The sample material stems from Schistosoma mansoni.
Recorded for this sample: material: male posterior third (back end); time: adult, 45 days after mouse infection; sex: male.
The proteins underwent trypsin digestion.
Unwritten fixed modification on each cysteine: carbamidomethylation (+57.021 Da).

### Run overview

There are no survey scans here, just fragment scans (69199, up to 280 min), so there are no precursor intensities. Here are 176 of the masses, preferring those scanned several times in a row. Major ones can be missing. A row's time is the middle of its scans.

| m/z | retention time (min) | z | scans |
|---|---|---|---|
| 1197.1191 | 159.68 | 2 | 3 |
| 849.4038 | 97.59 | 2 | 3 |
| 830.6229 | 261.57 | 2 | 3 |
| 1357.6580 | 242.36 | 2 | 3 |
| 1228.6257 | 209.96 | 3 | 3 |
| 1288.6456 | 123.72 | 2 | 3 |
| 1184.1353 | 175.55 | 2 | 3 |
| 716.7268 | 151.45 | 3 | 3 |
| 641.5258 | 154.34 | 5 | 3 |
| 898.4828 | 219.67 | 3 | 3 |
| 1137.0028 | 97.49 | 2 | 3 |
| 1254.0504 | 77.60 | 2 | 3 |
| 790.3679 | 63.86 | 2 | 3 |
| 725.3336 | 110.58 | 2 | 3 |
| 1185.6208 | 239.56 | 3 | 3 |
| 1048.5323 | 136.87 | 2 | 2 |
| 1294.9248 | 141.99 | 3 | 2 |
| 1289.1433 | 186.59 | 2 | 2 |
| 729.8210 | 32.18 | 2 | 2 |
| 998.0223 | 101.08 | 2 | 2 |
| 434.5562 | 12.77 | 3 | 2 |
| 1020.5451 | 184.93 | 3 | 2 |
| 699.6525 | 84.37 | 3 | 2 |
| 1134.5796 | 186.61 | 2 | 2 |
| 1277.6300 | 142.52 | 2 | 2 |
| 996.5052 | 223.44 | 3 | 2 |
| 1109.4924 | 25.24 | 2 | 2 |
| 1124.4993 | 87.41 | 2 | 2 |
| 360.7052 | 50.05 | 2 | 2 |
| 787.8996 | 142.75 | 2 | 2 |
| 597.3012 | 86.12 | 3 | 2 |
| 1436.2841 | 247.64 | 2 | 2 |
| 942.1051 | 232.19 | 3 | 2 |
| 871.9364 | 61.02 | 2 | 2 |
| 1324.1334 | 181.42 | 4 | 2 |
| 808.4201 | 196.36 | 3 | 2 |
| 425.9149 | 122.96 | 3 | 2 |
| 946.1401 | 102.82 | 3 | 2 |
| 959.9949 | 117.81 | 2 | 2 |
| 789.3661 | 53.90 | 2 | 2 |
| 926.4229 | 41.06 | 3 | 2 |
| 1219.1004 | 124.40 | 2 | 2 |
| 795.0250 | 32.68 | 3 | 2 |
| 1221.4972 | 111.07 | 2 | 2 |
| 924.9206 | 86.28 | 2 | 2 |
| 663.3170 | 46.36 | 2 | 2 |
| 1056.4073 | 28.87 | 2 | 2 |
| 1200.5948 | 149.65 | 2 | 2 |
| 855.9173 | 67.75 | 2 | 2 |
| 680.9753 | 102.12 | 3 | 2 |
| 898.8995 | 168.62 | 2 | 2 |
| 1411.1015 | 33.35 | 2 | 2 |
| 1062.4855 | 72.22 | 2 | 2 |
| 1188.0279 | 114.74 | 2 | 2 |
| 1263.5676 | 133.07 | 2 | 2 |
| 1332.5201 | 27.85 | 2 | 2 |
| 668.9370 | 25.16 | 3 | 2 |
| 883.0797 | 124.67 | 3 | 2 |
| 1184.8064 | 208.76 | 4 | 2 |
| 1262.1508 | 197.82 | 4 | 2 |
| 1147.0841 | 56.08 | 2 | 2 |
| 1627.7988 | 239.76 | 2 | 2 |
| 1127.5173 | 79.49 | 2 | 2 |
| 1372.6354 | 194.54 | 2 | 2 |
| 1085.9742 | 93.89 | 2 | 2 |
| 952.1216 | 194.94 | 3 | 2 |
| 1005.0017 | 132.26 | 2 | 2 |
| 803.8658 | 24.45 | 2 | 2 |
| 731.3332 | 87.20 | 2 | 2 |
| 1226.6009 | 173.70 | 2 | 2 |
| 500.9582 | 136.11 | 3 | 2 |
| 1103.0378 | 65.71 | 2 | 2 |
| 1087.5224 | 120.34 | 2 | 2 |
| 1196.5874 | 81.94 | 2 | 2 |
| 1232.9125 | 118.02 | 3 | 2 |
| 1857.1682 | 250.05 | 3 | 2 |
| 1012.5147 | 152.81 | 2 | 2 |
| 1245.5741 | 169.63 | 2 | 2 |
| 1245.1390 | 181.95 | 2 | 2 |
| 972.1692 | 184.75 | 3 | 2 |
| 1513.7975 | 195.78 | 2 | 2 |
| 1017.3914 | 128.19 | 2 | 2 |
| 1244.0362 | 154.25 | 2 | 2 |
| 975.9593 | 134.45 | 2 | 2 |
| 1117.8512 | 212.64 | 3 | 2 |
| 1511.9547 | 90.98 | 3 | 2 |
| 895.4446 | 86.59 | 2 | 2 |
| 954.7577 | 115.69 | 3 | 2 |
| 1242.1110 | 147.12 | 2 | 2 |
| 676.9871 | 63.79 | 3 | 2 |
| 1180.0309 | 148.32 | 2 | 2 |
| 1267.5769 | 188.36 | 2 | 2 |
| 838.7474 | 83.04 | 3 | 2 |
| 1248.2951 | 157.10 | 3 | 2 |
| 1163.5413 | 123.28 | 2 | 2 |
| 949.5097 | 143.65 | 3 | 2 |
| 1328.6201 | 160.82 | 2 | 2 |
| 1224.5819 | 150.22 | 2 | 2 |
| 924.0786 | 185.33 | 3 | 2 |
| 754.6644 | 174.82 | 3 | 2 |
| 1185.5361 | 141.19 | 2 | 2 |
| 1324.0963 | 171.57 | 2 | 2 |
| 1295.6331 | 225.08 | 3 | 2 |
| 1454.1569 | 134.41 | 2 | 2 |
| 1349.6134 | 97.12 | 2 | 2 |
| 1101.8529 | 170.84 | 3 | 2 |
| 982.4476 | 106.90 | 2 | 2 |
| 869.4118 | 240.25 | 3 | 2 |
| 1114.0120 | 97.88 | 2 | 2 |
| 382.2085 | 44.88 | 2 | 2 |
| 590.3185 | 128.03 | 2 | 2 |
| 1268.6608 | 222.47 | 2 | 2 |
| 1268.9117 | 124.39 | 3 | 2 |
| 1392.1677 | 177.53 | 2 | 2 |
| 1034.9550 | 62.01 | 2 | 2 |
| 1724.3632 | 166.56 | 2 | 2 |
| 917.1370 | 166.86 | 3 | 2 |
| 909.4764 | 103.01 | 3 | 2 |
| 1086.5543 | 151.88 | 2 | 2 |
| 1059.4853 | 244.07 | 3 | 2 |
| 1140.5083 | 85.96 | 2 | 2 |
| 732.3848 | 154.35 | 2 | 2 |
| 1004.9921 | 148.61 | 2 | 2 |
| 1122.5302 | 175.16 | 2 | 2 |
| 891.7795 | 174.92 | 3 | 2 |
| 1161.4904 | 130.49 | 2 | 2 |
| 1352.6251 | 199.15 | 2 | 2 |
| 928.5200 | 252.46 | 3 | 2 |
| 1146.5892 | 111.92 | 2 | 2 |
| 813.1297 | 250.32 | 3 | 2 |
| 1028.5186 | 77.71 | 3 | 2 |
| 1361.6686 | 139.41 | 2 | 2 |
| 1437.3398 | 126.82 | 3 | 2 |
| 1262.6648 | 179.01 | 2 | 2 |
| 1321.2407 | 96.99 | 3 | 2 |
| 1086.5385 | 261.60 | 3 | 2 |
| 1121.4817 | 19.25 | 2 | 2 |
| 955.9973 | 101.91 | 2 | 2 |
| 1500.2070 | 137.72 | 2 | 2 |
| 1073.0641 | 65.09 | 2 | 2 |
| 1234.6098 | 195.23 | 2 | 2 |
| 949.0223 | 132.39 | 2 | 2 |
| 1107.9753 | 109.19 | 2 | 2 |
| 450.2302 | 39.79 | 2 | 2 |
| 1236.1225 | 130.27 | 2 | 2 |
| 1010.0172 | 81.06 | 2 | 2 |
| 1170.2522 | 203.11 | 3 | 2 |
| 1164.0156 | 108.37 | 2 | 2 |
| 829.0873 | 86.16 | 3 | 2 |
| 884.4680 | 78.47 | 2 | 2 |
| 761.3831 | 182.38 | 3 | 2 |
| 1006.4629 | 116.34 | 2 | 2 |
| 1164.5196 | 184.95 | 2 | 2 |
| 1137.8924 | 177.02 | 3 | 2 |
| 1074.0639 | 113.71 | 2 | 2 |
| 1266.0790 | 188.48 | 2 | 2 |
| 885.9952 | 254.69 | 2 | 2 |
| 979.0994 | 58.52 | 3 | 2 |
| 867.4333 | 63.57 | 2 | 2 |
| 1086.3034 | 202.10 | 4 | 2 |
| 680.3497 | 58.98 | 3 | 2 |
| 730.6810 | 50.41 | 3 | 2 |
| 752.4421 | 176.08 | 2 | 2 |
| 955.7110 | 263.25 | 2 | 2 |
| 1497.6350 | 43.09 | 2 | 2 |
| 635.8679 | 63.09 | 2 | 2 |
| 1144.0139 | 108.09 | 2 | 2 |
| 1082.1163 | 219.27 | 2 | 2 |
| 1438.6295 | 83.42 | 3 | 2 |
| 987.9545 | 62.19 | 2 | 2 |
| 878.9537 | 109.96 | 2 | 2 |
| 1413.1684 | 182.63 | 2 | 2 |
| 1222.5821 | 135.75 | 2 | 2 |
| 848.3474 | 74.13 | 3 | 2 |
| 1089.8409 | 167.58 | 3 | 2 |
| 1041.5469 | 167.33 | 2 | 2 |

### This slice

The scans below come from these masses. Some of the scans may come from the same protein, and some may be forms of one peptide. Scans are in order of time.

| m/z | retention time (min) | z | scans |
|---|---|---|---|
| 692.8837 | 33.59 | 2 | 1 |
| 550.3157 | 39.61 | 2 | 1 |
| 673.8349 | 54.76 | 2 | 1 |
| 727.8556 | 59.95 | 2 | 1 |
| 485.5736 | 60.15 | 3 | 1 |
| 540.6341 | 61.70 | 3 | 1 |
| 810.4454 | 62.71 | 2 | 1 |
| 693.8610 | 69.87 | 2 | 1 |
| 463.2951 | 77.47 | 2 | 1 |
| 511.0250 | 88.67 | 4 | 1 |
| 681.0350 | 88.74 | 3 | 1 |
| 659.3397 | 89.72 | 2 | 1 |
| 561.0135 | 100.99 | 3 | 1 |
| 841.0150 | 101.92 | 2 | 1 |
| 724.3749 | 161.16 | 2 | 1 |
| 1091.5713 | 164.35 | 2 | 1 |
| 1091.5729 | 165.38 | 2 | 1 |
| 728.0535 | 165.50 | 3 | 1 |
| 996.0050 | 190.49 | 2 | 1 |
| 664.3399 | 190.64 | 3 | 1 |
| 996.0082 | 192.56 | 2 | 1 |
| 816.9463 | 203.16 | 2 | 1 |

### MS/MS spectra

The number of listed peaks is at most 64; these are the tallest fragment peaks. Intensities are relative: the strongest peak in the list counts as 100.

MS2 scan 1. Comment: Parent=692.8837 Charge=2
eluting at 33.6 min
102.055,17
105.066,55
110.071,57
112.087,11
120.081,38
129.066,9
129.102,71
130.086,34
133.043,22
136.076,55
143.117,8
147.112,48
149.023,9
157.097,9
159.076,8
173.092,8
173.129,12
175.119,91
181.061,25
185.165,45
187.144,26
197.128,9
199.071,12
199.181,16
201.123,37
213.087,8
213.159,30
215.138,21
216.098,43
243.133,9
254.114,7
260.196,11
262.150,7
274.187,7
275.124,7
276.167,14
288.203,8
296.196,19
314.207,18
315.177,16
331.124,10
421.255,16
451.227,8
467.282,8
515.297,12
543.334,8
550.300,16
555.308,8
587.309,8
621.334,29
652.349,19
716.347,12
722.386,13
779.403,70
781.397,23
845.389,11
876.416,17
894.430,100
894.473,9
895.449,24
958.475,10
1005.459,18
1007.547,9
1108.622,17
Peak labels: 175.119 y1 +R; 716.347 y5; 845.389 y6 +E; 958.475 y7 +L; 213.159 b2 +LV; 314.207 b3 +T; 652.349 y5-CH4SO; 781.397 y6-CH4SO; 894.473 y7-CH4SO; 296.196 b3-H2O; 185.165 a2; 102.055 imm(E); 110.071 imm(H); 112.087 imm(R-NH3)
Best candidate: LVTLLEHM[Oxidation]KER (99%)
Protein: Putative sj-Ts4 protein (A0A3Q0KCB2)

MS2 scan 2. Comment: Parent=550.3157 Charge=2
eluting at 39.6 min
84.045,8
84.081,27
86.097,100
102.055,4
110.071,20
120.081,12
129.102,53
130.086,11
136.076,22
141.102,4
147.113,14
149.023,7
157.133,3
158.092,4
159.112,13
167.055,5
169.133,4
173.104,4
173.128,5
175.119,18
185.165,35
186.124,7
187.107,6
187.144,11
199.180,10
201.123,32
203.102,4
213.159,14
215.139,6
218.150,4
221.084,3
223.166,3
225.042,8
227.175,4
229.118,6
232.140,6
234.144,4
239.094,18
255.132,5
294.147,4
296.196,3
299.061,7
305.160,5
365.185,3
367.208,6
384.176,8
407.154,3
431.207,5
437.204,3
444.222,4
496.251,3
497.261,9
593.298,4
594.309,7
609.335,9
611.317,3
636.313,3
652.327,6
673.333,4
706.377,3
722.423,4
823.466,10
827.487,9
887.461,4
Compared with scan 1, this peptide measures about 285.14 Da lighter. The peaks in common include that scan's b2. Moved by the same mass: scan 1's y5 to 431.207 (y3 here), y7 to 673.333 (y5 here).
Peak labels: 147.113 y1 +K; 294.147 y2 +M[Oxidation]; 431.207 y3 +H; 673.333 y5 +LE; 887.461 y7 +TL; 213.159 b2 +LV; 129.102 y1-H2O; 130.086 y1-NH3; 367.208 y3-CH4SO; 496.251 y4-CH4SO; 609.335 y5-CH4SO; 722.423 y6-CH4SO; 823.466 y7-CH4SO; 296.196 b3-H2O; 185.165 a2; 84.045 imm(E-H2O); 84.081 imm(K-NH3); 86.097 imm(L/I); 102.055 imm(E); 110.071 imm(H)
Best candidate: LVTLLEHM[Oxidation]K (90%)
Protein: Putative sj-Ts4 protein (A0A3Q0KCB2)

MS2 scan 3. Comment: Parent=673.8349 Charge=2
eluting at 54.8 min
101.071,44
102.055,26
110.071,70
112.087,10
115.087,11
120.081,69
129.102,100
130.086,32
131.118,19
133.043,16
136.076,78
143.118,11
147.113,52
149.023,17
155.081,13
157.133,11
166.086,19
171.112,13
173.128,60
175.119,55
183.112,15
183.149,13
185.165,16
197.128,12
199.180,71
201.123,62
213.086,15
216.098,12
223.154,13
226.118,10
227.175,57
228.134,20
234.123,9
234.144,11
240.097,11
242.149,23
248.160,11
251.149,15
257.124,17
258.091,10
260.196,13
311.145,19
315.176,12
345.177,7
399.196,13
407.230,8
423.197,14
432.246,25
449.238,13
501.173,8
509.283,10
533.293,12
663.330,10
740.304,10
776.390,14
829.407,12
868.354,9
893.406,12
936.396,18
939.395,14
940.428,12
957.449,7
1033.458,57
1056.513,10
Peak labels: 147.113 y1 +K; 234.144 y2 +S; 432.246 y4 +PT; 533.293 y5 +T; 1033.458 y9; 201.123 b2 +SL; 129.102 y1-H2O; 130.086 y1-NH3; 183.112 b2-H2O; 173.128 a2; 501.173 int. PCQD; 101.071 imm(Q); 133.043 imm(C(cam))
Best candidate: SLLPCQDTPTSK (99%)
Protein: Leukotriene A4 hydrolase (M01 family) (G4M023)

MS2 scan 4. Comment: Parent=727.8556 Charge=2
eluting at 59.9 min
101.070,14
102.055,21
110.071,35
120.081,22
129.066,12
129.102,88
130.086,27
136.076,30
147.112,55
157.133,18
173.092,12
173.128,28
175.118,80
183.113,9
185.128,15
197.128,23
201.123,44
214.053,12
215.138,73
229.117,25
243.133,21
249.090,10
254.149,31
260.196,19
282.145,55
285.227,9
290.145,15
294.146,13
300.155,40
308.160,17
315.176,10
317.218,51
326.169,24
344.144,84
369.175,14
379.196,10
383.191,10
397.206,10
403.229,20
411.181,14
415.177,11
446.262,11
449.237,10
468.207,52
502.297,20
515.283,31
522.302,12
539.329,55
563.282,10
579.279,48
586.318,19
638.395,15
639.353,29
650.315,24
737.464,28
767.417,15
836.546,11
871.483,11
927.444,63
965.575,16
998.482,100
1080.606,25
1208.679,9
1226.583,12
Peak labels: 175.118 y1 +R; 290.145 y2 +D; 403.229 y3 +L; 502.297 y4 +V; 639.353 y5 +H; 767.417 y6 +Q; 927.444 y7 +C; 998.482 y8 +A; 1226.583 y10 +DI; 229.117 b2 +ID; 344.144 b3 +D; 468.207 b8-H2O^2+; 201.123 a2; 300.155 int. DIA; 101.070 imm(Q); 110.071 imm(H)
Best candidate: IDDIACQHVLDR (99%)
Protein: Putative sj-Ts4 protein (A0A3Q0KCB2)

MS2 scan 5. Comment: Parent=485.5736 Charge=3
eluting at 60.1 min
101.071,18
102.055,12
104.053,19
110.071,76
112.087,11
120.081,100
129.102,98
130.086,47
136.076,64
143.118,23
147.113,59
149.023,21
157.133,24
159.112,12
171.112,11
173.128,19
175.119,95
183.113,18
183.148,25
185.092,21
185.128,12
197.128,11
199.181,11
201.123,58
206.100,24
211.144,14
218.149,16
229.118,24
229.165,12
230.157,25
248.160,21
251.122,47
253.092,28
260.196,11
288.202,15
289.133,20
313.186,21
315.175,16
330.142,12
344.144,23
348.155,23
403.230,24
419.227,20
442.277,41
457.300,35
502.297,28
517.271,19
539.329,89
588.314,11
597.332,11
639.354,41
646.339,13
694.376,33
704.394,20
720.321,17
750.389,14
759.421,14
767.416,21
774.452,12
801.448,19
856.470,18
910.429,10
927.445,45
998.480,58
Same neutral mass as scan 4, in a different charge state and at about the same time. The peaks in common include that scan's b3, y1, y3, y4, y5, y6, y7 and y8.
Peak labels: 175.119 y1 +R; 403.230 y3 +LD; 502.297 y4 +V; 639.354 y5 +H; 767.416 y6 +Q; 927.445 y7 +C; 998.480 y8 +A; 229.118 b2 +ID; 344.144 b3 +D; 750.389 y6-NH3; 201.123 a2; 101.071 imm(Q); 110.071 imm(H); 112.087 imm(R-NH3)
Best candidate: IDDIACQHVLDR (99%)
Protein: Putative sj-Ts4 protein (A0A3Q0KCB2)

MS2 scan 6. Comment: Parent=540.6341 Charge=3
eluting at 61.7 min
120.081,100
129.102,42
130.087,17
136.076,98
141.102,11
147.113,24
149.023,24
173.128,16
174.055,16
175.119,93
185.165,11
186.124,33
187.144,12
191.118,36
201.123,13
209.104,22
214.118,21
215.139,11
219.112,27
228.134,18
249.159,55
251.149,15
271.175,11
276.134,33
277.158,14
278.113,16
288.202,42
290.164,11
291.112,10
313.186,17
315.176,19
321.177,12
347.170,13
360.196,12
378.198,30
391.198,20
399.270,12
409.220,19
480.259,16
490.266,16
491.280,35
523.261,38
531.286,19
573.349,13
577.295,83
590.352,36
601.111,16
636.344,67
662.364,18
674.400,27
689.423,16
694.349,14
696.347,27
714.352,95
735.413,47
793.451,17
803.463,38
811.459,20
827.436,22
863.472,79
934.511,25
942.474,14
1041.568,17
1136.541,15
Peak labels: 175.119 y1 +R; 490.266 y4 +TVD; 577.295 y5 +S; 714.352 y6 +H; 827.436 y7 +I; 1041.568 y9 +TL; 409.220 b4; 480.259 b5 +A; 290.164 b6^2+ +V; 793.451 b8 +TL; 696.347 y6-H2O; 662.364 b7-H2O
Best candidate: ASIHAVTLIHSTVDR (99%)
Protein: Putative sj-Ts4 protein (A0A3Q0KCB2)

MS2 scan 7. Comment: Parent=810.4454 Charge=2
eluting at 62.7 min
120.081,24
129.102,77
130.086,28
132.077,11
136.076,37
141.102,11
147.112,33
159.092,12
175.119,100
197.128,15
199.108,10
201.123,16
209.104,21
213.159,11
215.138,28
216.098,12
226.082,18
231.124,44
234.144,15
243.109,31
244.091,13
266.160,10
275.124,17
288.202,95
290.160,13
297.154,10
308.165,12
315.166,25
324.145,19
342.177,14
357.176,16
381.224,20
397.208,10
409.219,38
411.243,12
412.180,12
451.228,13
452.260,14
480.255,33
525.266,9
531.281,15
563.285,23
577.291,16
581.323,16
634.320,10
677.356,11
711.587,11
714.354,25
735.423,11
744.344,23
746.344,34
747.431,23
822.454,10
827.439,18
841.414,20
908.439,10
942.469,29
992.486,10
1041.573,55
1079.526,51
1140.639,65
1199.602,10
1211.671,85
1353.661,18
The same neutral mass as scan 6, in a different charge state. Recurring here: scan 6's b4, b5, y1, y5, y6, y7 and y9.
Peak labels: 175.119 y1 +R; 577.291 y5; 714.354 y6 +H; 827.439 y7 +I; 1041.573 y9 +TL; 1140.639 y10 +V; 1211.671 y11 +A; 409.219 b4; 480.255 b5 +A; 381.224 a4; 452.260 a5
Best candidate: ASIHAVTLIHSTVDR (99%)
Protein: Putative sj-Ts4 protein (A0A3Q0KCB2)

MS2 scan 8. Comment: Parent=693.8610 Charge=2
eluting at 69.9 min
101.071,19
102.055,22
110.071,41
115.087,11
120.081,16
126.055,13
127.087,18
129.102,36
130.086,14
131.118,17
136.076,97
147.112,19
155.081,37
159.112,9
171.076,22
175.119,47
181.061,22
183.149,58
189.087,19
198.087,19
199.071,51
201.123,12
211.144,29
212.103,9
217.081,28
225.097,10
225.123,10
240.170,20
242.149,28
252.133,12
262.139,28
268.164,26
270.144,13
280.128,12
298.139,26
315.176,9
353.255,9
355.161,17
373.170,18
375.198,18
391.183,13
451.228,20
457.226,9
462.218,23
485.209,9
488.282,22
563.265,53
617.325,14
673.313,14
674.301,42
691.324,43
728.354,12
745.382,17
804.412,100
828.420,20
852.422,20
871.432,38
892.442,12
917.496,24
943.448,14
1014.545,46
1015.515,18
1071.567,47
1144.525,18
Peak labels: 147.112 y1 +K; 262.139 y2 +D; 391.183 y3 +E; 462.218 y4 +A; 563.265 y5 +T; 691.324 y6 +Q; 804.412 y7 +I; 917.496 y8 +I; 1014.545 y9 +P; 1071.567 y10 +G; 217.081 b2 +ES; 373.170 b4 +VG; 129.102 y1-H2O; 130.086 y1-NH3; 673.313 y6-H2O; 674.301 y6-NH3; 199.071 b2-H2O; 298.139 b3-H2O; 355.161 b4-H2O; 102.055 a1; 189.087 a2; 127.087 int. GP-CO; 155.081 int. GP; 183.149 int. PI-CO; 211.144 int. PI; 242.149 int. IQ; 268.164 int. GPI; 101.071 imm(Q)
Best candidate: ESVGPIIQTAEDK (99%)
Protein: Putative sj-Ts4 protein (A0A3Q0KCB2)
Probably co-isolated: QSYDM[Oxidation]QELAER, 2+, precursor 693.30. Ions: 175.119 y1; 375.198 y3; 488.282 y4; 617.325 y5; 745.382 y6

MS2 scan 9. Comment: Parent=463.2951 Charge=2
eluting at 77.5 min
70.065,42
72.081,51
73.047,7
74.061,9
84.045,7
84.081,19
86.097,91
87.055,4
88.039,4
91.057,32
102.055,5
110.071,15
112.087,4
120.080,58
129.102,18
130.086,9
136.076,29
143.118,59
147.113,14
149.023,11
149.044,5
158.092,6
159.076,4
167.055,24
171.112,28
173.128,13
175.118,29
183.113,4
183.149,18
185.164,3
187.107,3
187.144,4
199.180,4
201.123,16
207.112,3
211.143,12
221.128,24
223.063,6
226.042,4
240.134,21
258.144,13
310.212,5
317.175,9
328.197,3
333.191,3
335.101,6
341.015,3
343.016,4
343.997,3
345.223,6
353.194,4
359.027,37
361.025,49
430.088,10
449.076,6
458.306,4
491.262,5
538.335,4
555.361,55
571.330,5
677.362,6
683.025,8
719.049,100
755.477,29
Peak labels: 175.118 y1 +R; 345.223 y3 +VA; 458.306 y4 +I; 555.361 y5 +P; 755.477 y7 +SL; 171.112 b2 +AV; 258.144 b3 +S; 158.092 y1-NH3; 328.197 y3-NH3; 538.335 y5-NH3; 240.134 b3-H2O; 143.118 a2; 173.128 int. SL-CO; 183.113 int. SL-H2O; 183.149 int. LP-CO; 187.107 int. VS; 201.123 int. SL; 211.143 int. LP; 310.212 int. PIV; 70.065 imm(P); 72.081 imm(V); 86.097 imm(L/I); 112.087 imm(R-NH3)
Best candidate: AVSLPIVAR (99%)
Protein: Putative sj-Ts4 protein (A0A3Q0KCB2)

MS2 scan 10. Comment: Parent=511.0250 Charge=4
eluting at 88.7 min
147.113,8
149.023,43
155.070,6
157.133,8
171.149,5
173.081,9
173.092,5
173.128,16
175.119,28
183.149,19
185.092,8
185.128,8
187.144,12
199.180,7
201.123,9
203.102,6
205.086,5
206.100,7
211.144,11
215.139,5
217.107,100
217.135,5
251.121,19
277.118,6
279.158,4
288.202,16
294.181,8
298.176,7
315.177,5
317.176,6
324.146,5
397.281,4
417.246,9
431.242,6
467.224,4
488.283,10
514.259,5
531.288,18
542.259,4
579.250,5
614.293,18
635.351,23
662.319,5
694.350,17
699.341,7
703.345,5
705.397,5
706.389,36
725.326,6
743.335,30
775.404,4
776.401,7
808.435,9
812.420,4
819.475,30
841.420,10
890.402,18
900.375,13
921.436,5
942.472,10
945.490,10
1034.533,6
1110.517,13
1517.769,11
Peak labels: 147.113 y1 +K; 294.181 y2 +F; 431.242 y3 +H; 808.435 y6 +LTY; 945.490 y7 +H; 1517.769 y12; 185.128 b2 +IA; 157.133 a2
Best candidate: IAEPLLTDDKHLTYHFK (90%)
Protein: Leukotriene A4 hydrolase (M01 family) (G4M023)

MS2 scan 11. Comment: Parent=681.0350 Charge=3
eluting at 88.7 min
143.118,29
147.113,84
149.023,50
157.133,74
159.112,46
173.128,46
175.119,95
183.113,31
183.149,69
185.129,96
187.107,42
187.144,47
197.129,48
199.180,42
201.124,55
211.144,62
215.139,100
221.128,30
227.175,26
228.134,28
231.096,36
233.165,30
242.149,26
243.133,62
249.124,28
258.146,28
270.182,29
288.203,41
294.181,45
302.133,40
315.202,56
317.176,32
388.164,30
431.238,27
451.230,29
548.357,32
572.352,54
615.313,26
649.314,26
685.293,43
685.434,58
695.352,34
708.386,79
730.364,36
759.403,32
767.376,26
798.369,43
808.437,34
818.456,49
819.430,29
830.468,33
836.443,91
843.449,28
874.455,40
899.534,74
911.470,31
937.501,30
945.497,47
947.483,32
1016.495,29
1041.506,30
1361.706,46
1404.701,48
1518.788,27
Same neutral mass as scan 10, at another charge and at about the same time. The peaks in common include scan 10's b2, y1, y2, y3, y6 and y7.
Peak labels: 147.113 y1 +K; 294.181 y2 +F; 431.238 y3 +H; 695.352 y5 +TY; 808.437 y6 +L; 945.497 y7 +H; 1404.701 y11; 185.129 b2 +IA; 874.455 b15^2+; 157.133 a2
Best candidate: IAEPLLTDDKHLTYHFK (90%)
Protein: Leukotriene A4 hydrolase (M01 family) (G4M023)

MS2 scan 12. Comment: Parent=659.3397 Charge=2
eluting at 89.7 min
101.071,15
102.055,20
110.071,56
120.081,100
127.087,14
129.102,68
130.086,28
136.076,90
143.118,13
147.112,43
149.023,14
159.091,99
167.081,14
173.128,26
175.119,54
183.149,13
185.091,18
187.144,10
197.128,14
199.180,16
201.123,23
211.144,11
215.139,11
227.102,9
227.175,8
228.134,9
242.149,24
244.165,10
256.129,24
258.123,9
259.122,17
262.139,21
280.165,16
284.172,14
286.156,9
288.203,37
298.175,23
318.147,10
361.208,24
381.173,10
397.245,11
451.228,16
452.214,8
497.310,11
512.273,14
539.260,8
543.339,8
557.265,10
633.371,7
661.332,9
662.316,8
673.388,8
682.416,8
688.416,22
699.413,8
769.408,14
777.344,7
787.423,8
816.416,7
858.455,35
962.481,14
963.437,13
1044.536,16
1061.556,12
Peak labels: 147.112 y1 +K; 262.139 y2 +D; 361.208 y3 +V; 787.423 y7; 858.455 y8 +A; 1044.536 y9 +W; 129.102 y1-H2O; 130.086 y1-NH3; 769.408 y7-H2O; 256.129 b3-H2O; 280.165 int. PSI-H2O; 298.175 int. PSI; 397.245 int. PSIV; 512.273 int. PSIVD; 102.055 imm(E); 159.091 imm(W)
Best candidate: SSVWAEPSIVDK (99%)
Protein: Leukotriene A4 hydrolase (M01 family) (G4M023)

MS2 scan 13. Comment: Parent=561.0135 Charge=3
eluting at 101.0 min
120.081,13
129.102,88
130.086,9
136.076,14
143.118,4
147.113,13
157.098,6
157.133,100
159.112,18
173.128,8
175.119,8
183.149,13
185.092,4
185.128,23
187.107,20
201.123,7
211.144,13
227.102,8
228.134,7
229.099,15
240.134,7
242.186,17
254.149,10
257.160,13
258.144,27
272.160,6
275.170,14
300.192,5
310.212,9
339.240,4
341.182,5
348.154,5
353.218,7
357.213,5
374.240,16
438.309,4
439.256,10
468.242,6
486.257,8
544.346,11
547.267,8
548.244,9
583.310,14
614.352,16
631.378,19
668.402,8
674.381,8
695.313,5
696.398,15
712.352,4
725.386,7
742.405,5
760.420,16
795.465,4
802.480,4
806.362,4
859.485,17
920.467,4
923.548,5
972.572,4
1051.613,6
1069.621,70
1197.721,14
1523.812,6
Peak labels: 147.113 y1 +K; 275.170 y2 +Q; 374.240 y3 +V; 544.346 y5 +GI; 631.378 y6 +S; 760.420 y7 +E; 859.485 y8 +V; 972.572 y9 +I; 1069.621 y10 +P; 1197.721 y11 +K; 185.128 b2 +AI; 272.160 b3 +S; 129.102 y1-H2O; 130.086 y1-NH3; 257.160 y2-H2O; 258.144 y2-NH3; 357.213 y3-NH3; 614.352 y6-NH3; 742.405 y7-H2O; 1051.613 y10-H2O; 254.149 b3-H2O; 353.218 b4-H2O; 157.133 a2; 159.112 int. SV-CO; 173.128 int. IS-CO; 183.149 int. PI-CO; 187.107 int. SV; 201.123 int. IS; 211.144 int. PI; 228.134 int. VQ; 242.186 int. IK; 300.192 int. ISV; 310.212 int. PIV; 339.240 int. IKP; 438.309 int. VIKP; 439.256 int. PIVE; 583.310 int. PIVESG
Best candidate: AISVIKPIVESGIVQK (99%)
Protein: Putative sj-Ts4 protein (A0A3Q0KCB2)

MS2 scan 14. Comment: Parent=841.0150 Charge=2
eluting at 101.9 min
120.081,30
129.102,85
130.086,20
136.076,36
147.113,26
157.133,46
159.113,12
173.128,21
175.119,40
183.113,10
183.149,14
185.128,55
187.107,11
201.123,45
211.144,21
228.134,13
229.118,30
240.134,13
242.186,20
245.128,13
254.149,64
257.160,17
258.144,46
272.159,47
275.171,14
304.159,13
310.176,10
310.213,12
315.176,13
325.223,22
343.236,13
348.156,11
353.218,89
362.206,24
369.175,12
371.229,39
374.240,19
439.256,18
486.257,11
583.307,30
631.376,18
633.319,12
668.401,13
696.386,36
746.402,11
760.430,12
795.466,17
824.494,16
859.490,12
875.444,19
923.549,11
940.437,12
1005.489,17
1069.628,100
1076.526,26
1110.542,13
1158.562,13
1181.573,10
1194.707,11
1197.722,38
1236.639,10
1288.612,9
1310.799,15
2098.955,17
The same neutral mass as scan 13, in a different charge state. The peaks in common include scan 13's y1, y2, y3, y6, y7, y8, y10 and y11.
Peak labels: 147.113 y1 +K; 275.171 y2 +Q; 374.240 y3 +V; 631.376 y6 +SGI; 760.430 y7 +E; 859.490 y8 +V; 1069.628 y10 +PI; 1197.722 y11 +K; 1310.799 y12 +I; 185.128 b2 +AI; 272.159 b3 +S; 371.229 b4 +V; 1194.707 b12; 129.102 y1-H2O; 130.086 y1-NH3; 257.160 y2-H2O; 258.144 y2-NH3; 254.149 b3-H2O; 353.218 b4-H2O; 157.133 a2; 343.236 a4; 159.113 int. SV-CO; 173.128 int. IS-CO; 183.113 int. IS-H2O; 183.149 int. PI-CO; 187.107 int. SV; 201.123 int. IS; 211.144 int. PI; 228.134 int. VQ; 229.118 int. VE; 242.186 int. IK; 310.213 int. PIV; 439.256 int. PIVE; 583.307 int. PIVESG
Best candidate: AISVIKPIVESGIVQK (99%)
Protein: Putative sj-Ts4 protein (A0A3Q0KCB2)

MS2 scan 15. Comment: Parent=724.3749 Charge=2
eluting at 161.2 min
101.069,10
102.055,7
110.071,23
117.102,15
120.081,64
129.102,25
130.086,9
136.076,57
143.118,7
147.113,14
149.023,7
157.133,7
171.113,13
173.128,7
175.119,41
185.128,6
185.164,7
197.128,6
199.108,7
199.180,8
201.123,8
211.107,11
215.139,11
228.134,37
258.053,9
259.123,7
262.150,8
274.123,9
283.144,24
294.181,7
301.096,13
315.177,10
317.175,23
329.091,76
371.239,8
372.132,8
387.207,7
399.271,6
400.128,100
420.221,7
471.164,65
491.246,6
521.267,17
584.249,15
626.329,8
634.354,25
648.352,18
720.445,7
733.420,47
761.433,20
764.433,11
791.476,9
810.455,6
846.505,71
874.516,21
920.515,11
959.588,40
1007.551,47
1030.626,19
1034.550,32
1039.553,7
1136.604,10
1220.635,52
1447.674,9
Peak labels: 175.119 y1 +R; 262.150 y2 +S; 648.352 y5 +CII; 761.433 y6 +I; 874.516 y7 +L; 1034.550 y8 +C; 1220.635 y9 +W; 228.134 b2 +VQ; 211.107 b2-NH3
Best candidate: VQWCLICIISR (90%)
Protein: Leukotriene A4 hydrolase (M01 family) (G4M023)

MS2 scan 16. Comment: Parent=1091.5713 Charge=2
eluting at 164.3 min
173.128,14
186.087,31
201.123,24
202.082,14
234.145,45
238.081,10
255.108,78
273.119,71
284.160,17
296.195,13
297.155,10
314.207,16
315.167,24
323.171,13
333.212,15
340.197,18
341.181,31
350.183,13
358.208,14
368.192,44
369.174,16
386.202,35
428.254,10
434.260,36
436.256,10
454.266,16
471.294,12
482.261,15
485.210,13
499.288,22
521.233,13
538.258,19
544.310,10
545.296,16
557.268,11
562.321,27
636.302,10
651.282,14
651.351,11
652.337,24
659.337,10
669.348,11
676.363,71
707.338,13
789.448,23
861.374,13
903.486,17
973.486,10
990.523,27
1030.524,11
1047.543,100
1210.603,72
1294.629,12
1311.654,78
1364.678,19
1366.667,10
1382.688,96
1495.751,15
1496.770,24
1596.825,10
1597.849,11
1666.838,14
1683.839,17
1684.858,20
Peak labels: 234.145 y2 +SK; 333.212 y3 +V; 434.260 y4 +T; 562.321 y5 +Q; 676.363 y6 +N; 789.448 y7 +L; 903.486 y8 +N; 990.523 y9 +S; 1047.543 y10 +G; 1210.603 y11 +Y; 1311.654 y12 +T; 1382.688 y13 +A; 1596.825 y15 +TL; 1683.839 y16 +S; 186.087 b2 +AN; 273.119 b3 +S; 386.202 b4 +L; 499.288 b5 +L; 544.310 y5-H2O; 545.296 y5-NH3; 659.337 y6-NH3; 973.486 y9-NH3; 1030.524 y10-NH3; 1294.629 y12-NH3; 1364.678 y13-H2O; 1666.838 y16-NH3; 255.108 b3-H2O; 368.192 b4-H2O; 369.174 b4-NH3; 482.261 b5-NH3; 669.348 b7-H2O; 358.208 a4; 471.294 a5; 173.128 int. SL-CO; 201.123 int. SL; 202.082 int. NS; 296.195 int. SLL-H2O; 297.155 int. NSL-H2O; 314.207 int. SLL; 315.167 int. NSL
Best candidate: ANSLLSTLATYGSNLNQTVSK (99%)
Protein: Putative sj-Ts4 protein (A0A3Q0KCB2)

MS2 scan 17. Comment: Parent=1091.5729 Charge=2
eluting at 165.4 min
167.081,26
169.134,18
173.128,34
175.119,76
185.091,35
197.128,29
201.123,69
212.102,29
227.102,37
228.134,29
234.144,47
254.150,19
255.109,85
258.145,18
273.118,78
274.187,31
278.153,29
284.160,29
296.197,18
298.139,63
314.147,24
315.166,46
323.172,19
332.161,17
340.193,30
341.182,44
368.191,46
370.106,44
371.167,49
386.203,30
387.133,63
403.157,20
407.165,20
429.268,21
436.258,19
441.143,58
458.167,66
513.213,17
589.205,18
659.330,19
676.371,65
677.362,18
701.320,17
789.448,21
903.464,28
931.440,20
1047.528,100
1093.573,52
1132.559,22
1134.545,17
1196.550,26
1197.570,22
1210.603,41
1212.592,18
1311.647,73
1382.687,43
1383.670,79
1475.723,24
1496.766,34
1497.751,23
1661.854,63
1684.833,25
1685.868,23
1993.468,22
The same precursor as scan 16. Shared peaks include that scan's b4, y2, y6, y7, y10, y11, y12 and y13.
Peak labels: 234.144 y2 +SK; 676.371 y6; 789.448 y7 +L; 1047.528 y10 +GSN; 1210.603 y11 +Y; 1311.647 y12 +T; 1382.687 y13 +A; 273.118 b3 +ANS; 386.203 b4 +L; 659.330 y6-NH3; 255.109 b3-H2O; 368.191 b4-H2O; 315.166 int. NSL
Best candidate: ANSLLSTLATYGSNLNQTVSK (90%)
Protein: Putative sj-Ts4 protein (A0A3Q0KCB2)

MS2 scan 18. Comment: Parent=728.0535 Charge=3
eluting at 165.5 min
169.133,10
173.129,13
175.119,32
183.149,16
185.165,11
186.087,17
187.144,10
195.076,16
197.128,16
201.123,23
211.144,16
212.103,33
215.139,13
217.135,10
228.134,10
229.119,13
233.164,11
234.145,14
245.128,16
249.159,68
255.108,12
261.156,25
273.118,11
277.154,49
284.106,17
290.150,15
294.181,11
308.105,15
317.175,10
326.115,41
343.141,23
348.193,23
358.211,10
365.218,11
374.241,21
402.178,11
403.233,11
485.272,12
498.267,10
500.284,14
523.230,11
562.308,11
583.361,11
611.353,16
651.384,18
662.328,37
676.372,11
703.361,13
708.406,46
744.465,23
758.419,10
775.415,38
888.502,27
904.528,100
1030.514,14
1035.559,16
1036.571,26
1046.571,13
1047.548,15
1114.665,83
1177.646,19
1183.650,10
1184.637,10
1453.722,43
The same neutral mass as scan 17, in a different charge state and at about the same time. Recurring here: that scan's b3, y2, y6 and y10.
Peak labels: 234.145 y2 +SK; 562.308 y5 +QTV; 676.372 y6 +N; 1047.548 y10; 186.087 b2 +AN; 273.118 b3 +S; 1030.514 y10-NH3; 255.108 b3-H2O; 245.128 a3
Best candidate: ANSLLSTLATYGSNLNQTVSK (90%)
Protein: Putative sj-Ts4 protein (A0A3Q0KCB2)
Probably co-isolated: YLAAFLLCQLGGK, 2+, precursor 727.40. Ions: 261.156 y3; 277.154 b2; 348.193 b3; 374.241 y4; 662.328 y6; 775.415 y7; 888.502 y8; 1035.559 y9; 1177.646 y11

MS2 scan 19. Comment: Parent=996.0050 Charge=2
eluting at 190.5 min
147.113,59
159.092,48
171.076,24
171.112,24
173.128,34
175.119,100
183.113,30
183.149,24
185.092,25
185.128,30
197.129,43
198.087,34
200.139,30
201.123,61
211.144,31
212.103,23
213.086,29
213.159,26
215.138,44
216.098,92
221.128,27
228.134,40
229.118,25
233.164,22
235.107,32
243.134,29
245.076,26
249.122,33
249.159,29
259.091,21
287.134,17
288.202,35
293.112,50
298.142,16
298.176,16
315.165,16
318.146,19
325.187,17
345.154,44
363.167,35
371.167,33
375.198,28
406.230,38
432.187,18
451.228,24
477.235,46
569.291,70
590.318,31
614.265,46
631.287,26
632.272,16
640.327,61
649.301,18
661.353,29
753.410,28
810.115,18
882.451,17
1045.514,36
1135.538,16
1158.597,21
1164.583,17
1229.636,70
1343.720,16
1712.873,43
Peak labels: 147.113 y1 +K; 406.230 y4 +STA; 569.291 y5 +Y; 640.327 y6 +A; 753.410 y7 +L; 882.451 y8 +E; 1045.514 y9 +Y; 1158.597 y10 +L; 1229.636 y11 +A; 216.098 b2 +NT; 363.167 b3 +F; 649.301 b6 +SQA; 200.139 y2-H2O; 201.123 y2-NH3; 198.087 b2-H2O; 345.154 b3-H2O; 432.187 b4-H2O; 631.287 b6-H2O; 632.272 b6-NH3; 287.134 int. SQA; 477.235 int. ALYE
Best candidate: NTFSQAIALYELAYSTAK (99%)
Protein: Putative sj-Ts4 protein (A0A3Q0KCB2)

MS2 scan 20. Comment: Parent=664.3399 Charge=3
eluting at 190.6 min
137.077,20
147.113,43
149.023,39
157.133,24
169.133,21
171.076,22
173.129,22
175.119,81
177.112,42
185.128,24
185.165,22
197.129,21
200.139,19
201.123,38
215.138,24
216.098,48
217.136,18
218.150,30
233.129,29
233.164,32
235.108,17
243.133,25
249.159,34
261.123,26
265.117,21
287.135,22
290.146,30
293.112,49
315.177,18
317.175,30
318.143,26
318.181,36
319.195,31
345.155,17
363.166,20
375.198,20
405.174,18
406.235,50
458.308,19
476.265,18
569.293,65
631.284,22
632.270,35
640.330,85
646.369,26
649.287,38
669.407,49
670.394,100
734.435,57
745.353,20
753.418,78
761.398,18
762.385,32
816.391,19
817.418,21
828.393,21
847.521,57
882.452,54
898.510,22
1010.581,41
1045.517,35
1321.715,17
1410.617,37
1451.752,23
Same neutral mass as scan 19, at another charge and at about the same time. Shared peaks include that scan's b6, y1, y4, y5, y6, y7, y8 and y9.
Peak labels: 147.113 y1 +K; 218.150 y2 +A; 319.195 y3 +T; 406.235 y4 +S; 569.293 y5 +Y; 640.330 y6 +A; 753.418 y7 +L; 882.452 y8 +E; 1045.517 y9 +Y; 216.098 b2 +NT; 363.166 b3 +F; 649.287 b6 +SQA; 762.385 b7 +I; 200.139 y2-H2O; 201.123 y2-NH3; 345.155 b3-H2O; 631.284 b6-H2O; 632.270 b6-NH3; 745.353 b7-NH3; 816.391 b8-NH3; 287.135 int. SQA
Best candidate: NTFSQAIALYELAYSTAK (99%)
Protein: Putative sj-Ts4 protein (A0A3Q0KCB2)

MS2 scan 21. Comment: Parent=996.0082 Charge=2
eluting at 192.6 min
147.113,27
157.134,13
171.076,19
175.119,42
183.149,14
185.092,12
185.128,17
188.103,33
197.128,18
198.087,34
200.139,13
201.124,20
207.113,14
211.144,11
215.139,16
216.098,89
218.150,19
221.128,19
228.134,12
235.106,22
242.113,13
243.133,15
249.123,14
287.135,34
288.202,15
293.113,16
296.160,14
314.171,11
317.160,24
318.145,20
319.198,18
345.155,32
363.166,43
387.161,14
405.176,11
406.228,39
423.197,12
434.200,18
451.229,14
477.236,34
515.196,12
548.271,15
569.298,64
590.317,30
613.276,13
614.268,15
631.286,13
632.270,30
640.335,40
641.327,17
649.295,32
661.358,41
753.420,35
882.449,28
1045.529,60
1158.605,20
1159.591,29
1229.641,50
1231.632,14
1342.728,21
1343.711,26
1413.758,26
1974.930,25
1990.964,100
The same neutral mass as scan 20, at another charge, but 2 min later. The peaks in common include that scan's y2, y3, y4, y5, y6, y7, y8 and y9.
Peak labels: 147.113 y1 +K; 218.150 y2 +A; 319.198 y3 +T; 406.228 y4 +S; 569.298 y5 +Y; 640.335 y6 +A; 753.420 y7 +L; 882.449 y8 +E; 1045.529 y9 +Y; 1158.605 y10 +L; 1229.641 y11 +A; 1342.728 y12 +I; 1413.758 y13 +A; 216.098 b2 +NT; 363.166 b3 +F; 649.295 b6 +SQA; 200.139 y2-H2O; 201.124 y2-NH3; 198.087 b2-H2O; 345.155 b3-H2O; 631.286 b6-H2O; 632.270 b6-NH3; 188.103 a2; 157.134 int. AI-CO; 185.128 int. AI; 207.113 int. FS-CO; 215.139 int. EL-CO; 221.128 int. TF-CO; 235.106 int. FS; 243.133 int. EL; 249.123 int. TF; 287.135 int. SQA; 293.113 int. YE; 296.160 int. ELA-H2O; 314.171 int. ELA; 477.236 int. ALYE
Best candidate: NTFSQAIALYELAYSTAK (99%)
Protein: Putative sj-Ts4 protein (A0A3Q0KCB2)

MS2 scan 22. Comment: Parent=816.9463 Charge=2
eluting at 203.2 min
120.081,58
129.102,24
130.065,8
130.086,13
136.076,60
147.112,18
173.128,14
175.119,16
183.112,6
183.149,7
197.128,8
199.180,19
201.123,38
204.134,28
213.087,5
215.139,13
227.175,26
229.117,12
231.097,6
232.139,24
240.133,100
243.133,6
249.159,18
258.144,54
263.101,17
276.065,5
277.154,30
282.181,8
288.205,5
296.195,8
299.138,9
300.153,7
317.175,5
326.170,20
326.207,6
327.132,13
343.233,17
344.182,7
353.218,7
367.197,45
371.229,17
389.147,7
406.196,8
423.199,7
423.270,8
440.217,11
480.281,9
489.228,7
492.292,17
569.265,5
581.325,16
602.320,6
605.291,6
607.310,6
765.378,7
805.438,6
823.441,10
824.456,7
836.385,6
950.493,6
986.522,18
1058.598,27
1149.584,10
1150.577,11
Peak labels: 147.112 y1 +K; 204.134 y2 +G; 367.197 y3 +Y; 480.281 y4 +L; 581.325 y5 +T; 986.522 y8 +YLE; 1149.584 y9 +Y; 258.144 b3 +GSL; 371.229 b4 +L; 129.102 y1-H2O; 130.086 y1-NH3; 805.438 y7-H2O; 240.133 b3-H2O; 353.218 b4-H2O; 343.233 a4; 326.170 int. LET-H2O; 344.182 int. LET; 406.196 int. YLE; 440.217 int. LYY; 136.076 imm(Y); 1150.577 y9 M+1
Best candidate: GSLLLYYLETLYGK (99%)
Protein: Leukotriene A4 hydrolase (M01 family) (G4M023)

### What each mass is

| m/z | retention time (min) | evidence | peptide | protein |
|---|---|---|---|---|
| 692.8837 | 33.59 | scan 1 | LVTLLEHM[Oxidation]KER | Putative sj-Ts4 protein (A0A3Q0KCB2) |
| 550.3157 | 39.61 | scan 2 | LVTLLEHM[Oxidation]K | Putative sj-Ts4 protein (A0A3Q0KCB2) |
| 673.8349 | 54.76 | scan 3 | SLLPCQDTPTSK | Leukotriene A4 hydrolase (M01 family) (G4M023) |
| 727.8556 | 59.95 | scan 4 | IDDIACQHVLDR | Putative sj-Ts4 protein (A0A3Q0KCB2) |
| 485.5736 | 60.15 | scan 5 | IDDIACQHVLDR | Putative sj-Ts4 protein (A0A3Q0KCB2) |
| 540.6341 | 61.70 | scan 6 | ASIHAVTLIHSTVDR | Putative sj-Ts4 protein (A0A3Q0KCB2) |
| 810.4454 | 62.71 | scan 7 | ASIHAVTLIHSTVDR | Putative sj-Ts4 protein (A0A3Q0KCB2) |
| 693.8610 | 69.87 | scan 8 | ESVGPIIQTAEDK | Putative sj-Ts4 protein (A0A3Q0KCB2) |
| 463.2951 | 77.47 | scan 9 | AVSLPIVAR | Putative sj-Ts4 protein (A0A3Q0KCB2) |
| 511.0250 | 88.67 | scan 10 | IAEPLLTDDKHLTYHFK | Leukotriene A4 hydrolase (M01 family) (G4M023) |
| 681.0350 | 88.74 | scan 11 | IAEPLLTDDKHLTYHFK | Leukotriene A4 hydrolase (M01 family) (G4M023) |
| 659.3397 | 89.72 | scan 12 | SSVWAEPSIVDK | Leukotriene A4 hydrolase (M01 family) (G4M023) |
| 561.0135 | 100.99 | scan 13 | AISVIKPIVESGIVQK | Putative sj-Ts4 protein (A0A3Q0KCB2) |
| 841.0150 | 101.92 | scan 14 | AISVIKPIVESGIVQK | Putative sj-Ts4 protein (A0A3Q0KCB2) |
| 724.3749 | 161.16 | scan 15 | VQWCLICIISR | Leukotriene A4 hydrolase (M01 family) (G4M023) |
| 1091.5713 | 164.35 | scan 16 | ANSLLSTLATYGSNLNQTVSK | Putative sj-Ts4 protein (A0A3Q0KCB2) |
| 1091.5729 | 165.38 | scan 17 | ANSLLSTLATYGSNLNQTVSK | Putative sj-Ts4 protein (A0A3Q0KCB2) |
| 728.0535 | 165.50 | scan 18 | ANSLLSTLATYGSNLNQTVSK | Putative sj-Ts4 protein (A0A3Q0KCB2) |
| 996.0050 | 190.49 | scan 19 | NTFSQAIALYELAYSTAK | Putative sj-Ts4 protein (A0A3Q0KCB2) |
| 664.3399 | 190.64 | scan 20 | NTFSQAIALYELAYSTAK | Putative sj-Ts4 protein (A0A3Q0KCB2) |
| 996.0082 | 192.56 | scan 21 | NTFSQAIALYELAYSTAK | Putative sj-Ts4 protein (A0A3Q0KCB2) |
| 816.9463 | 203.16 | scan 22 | GSLLLYYLETLYGK | Leukotriene A4 hydrolase (M01 family) (G4M023) |

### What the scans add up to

- Scans 1, 2, 4, 5, 6, 7, 8, 9, 13, 14, 16, 17, 18, 19, 20 and 21: 9 peptides of Putative sj-Ts4 protein (A0A3Q0KCB2). These scans cover residues 32-72, 135-170, 175-201 and 231-241 of its 279 residues.
- Scans 3, 10, 11, 12, 15 and 22: 5 peptides of Leukotriene A4 hydrolase (M01 family) (G4M023). These scans cover residues 142-153, 175-191, 217-228, 385-398 and 537-547 of its 620 residues.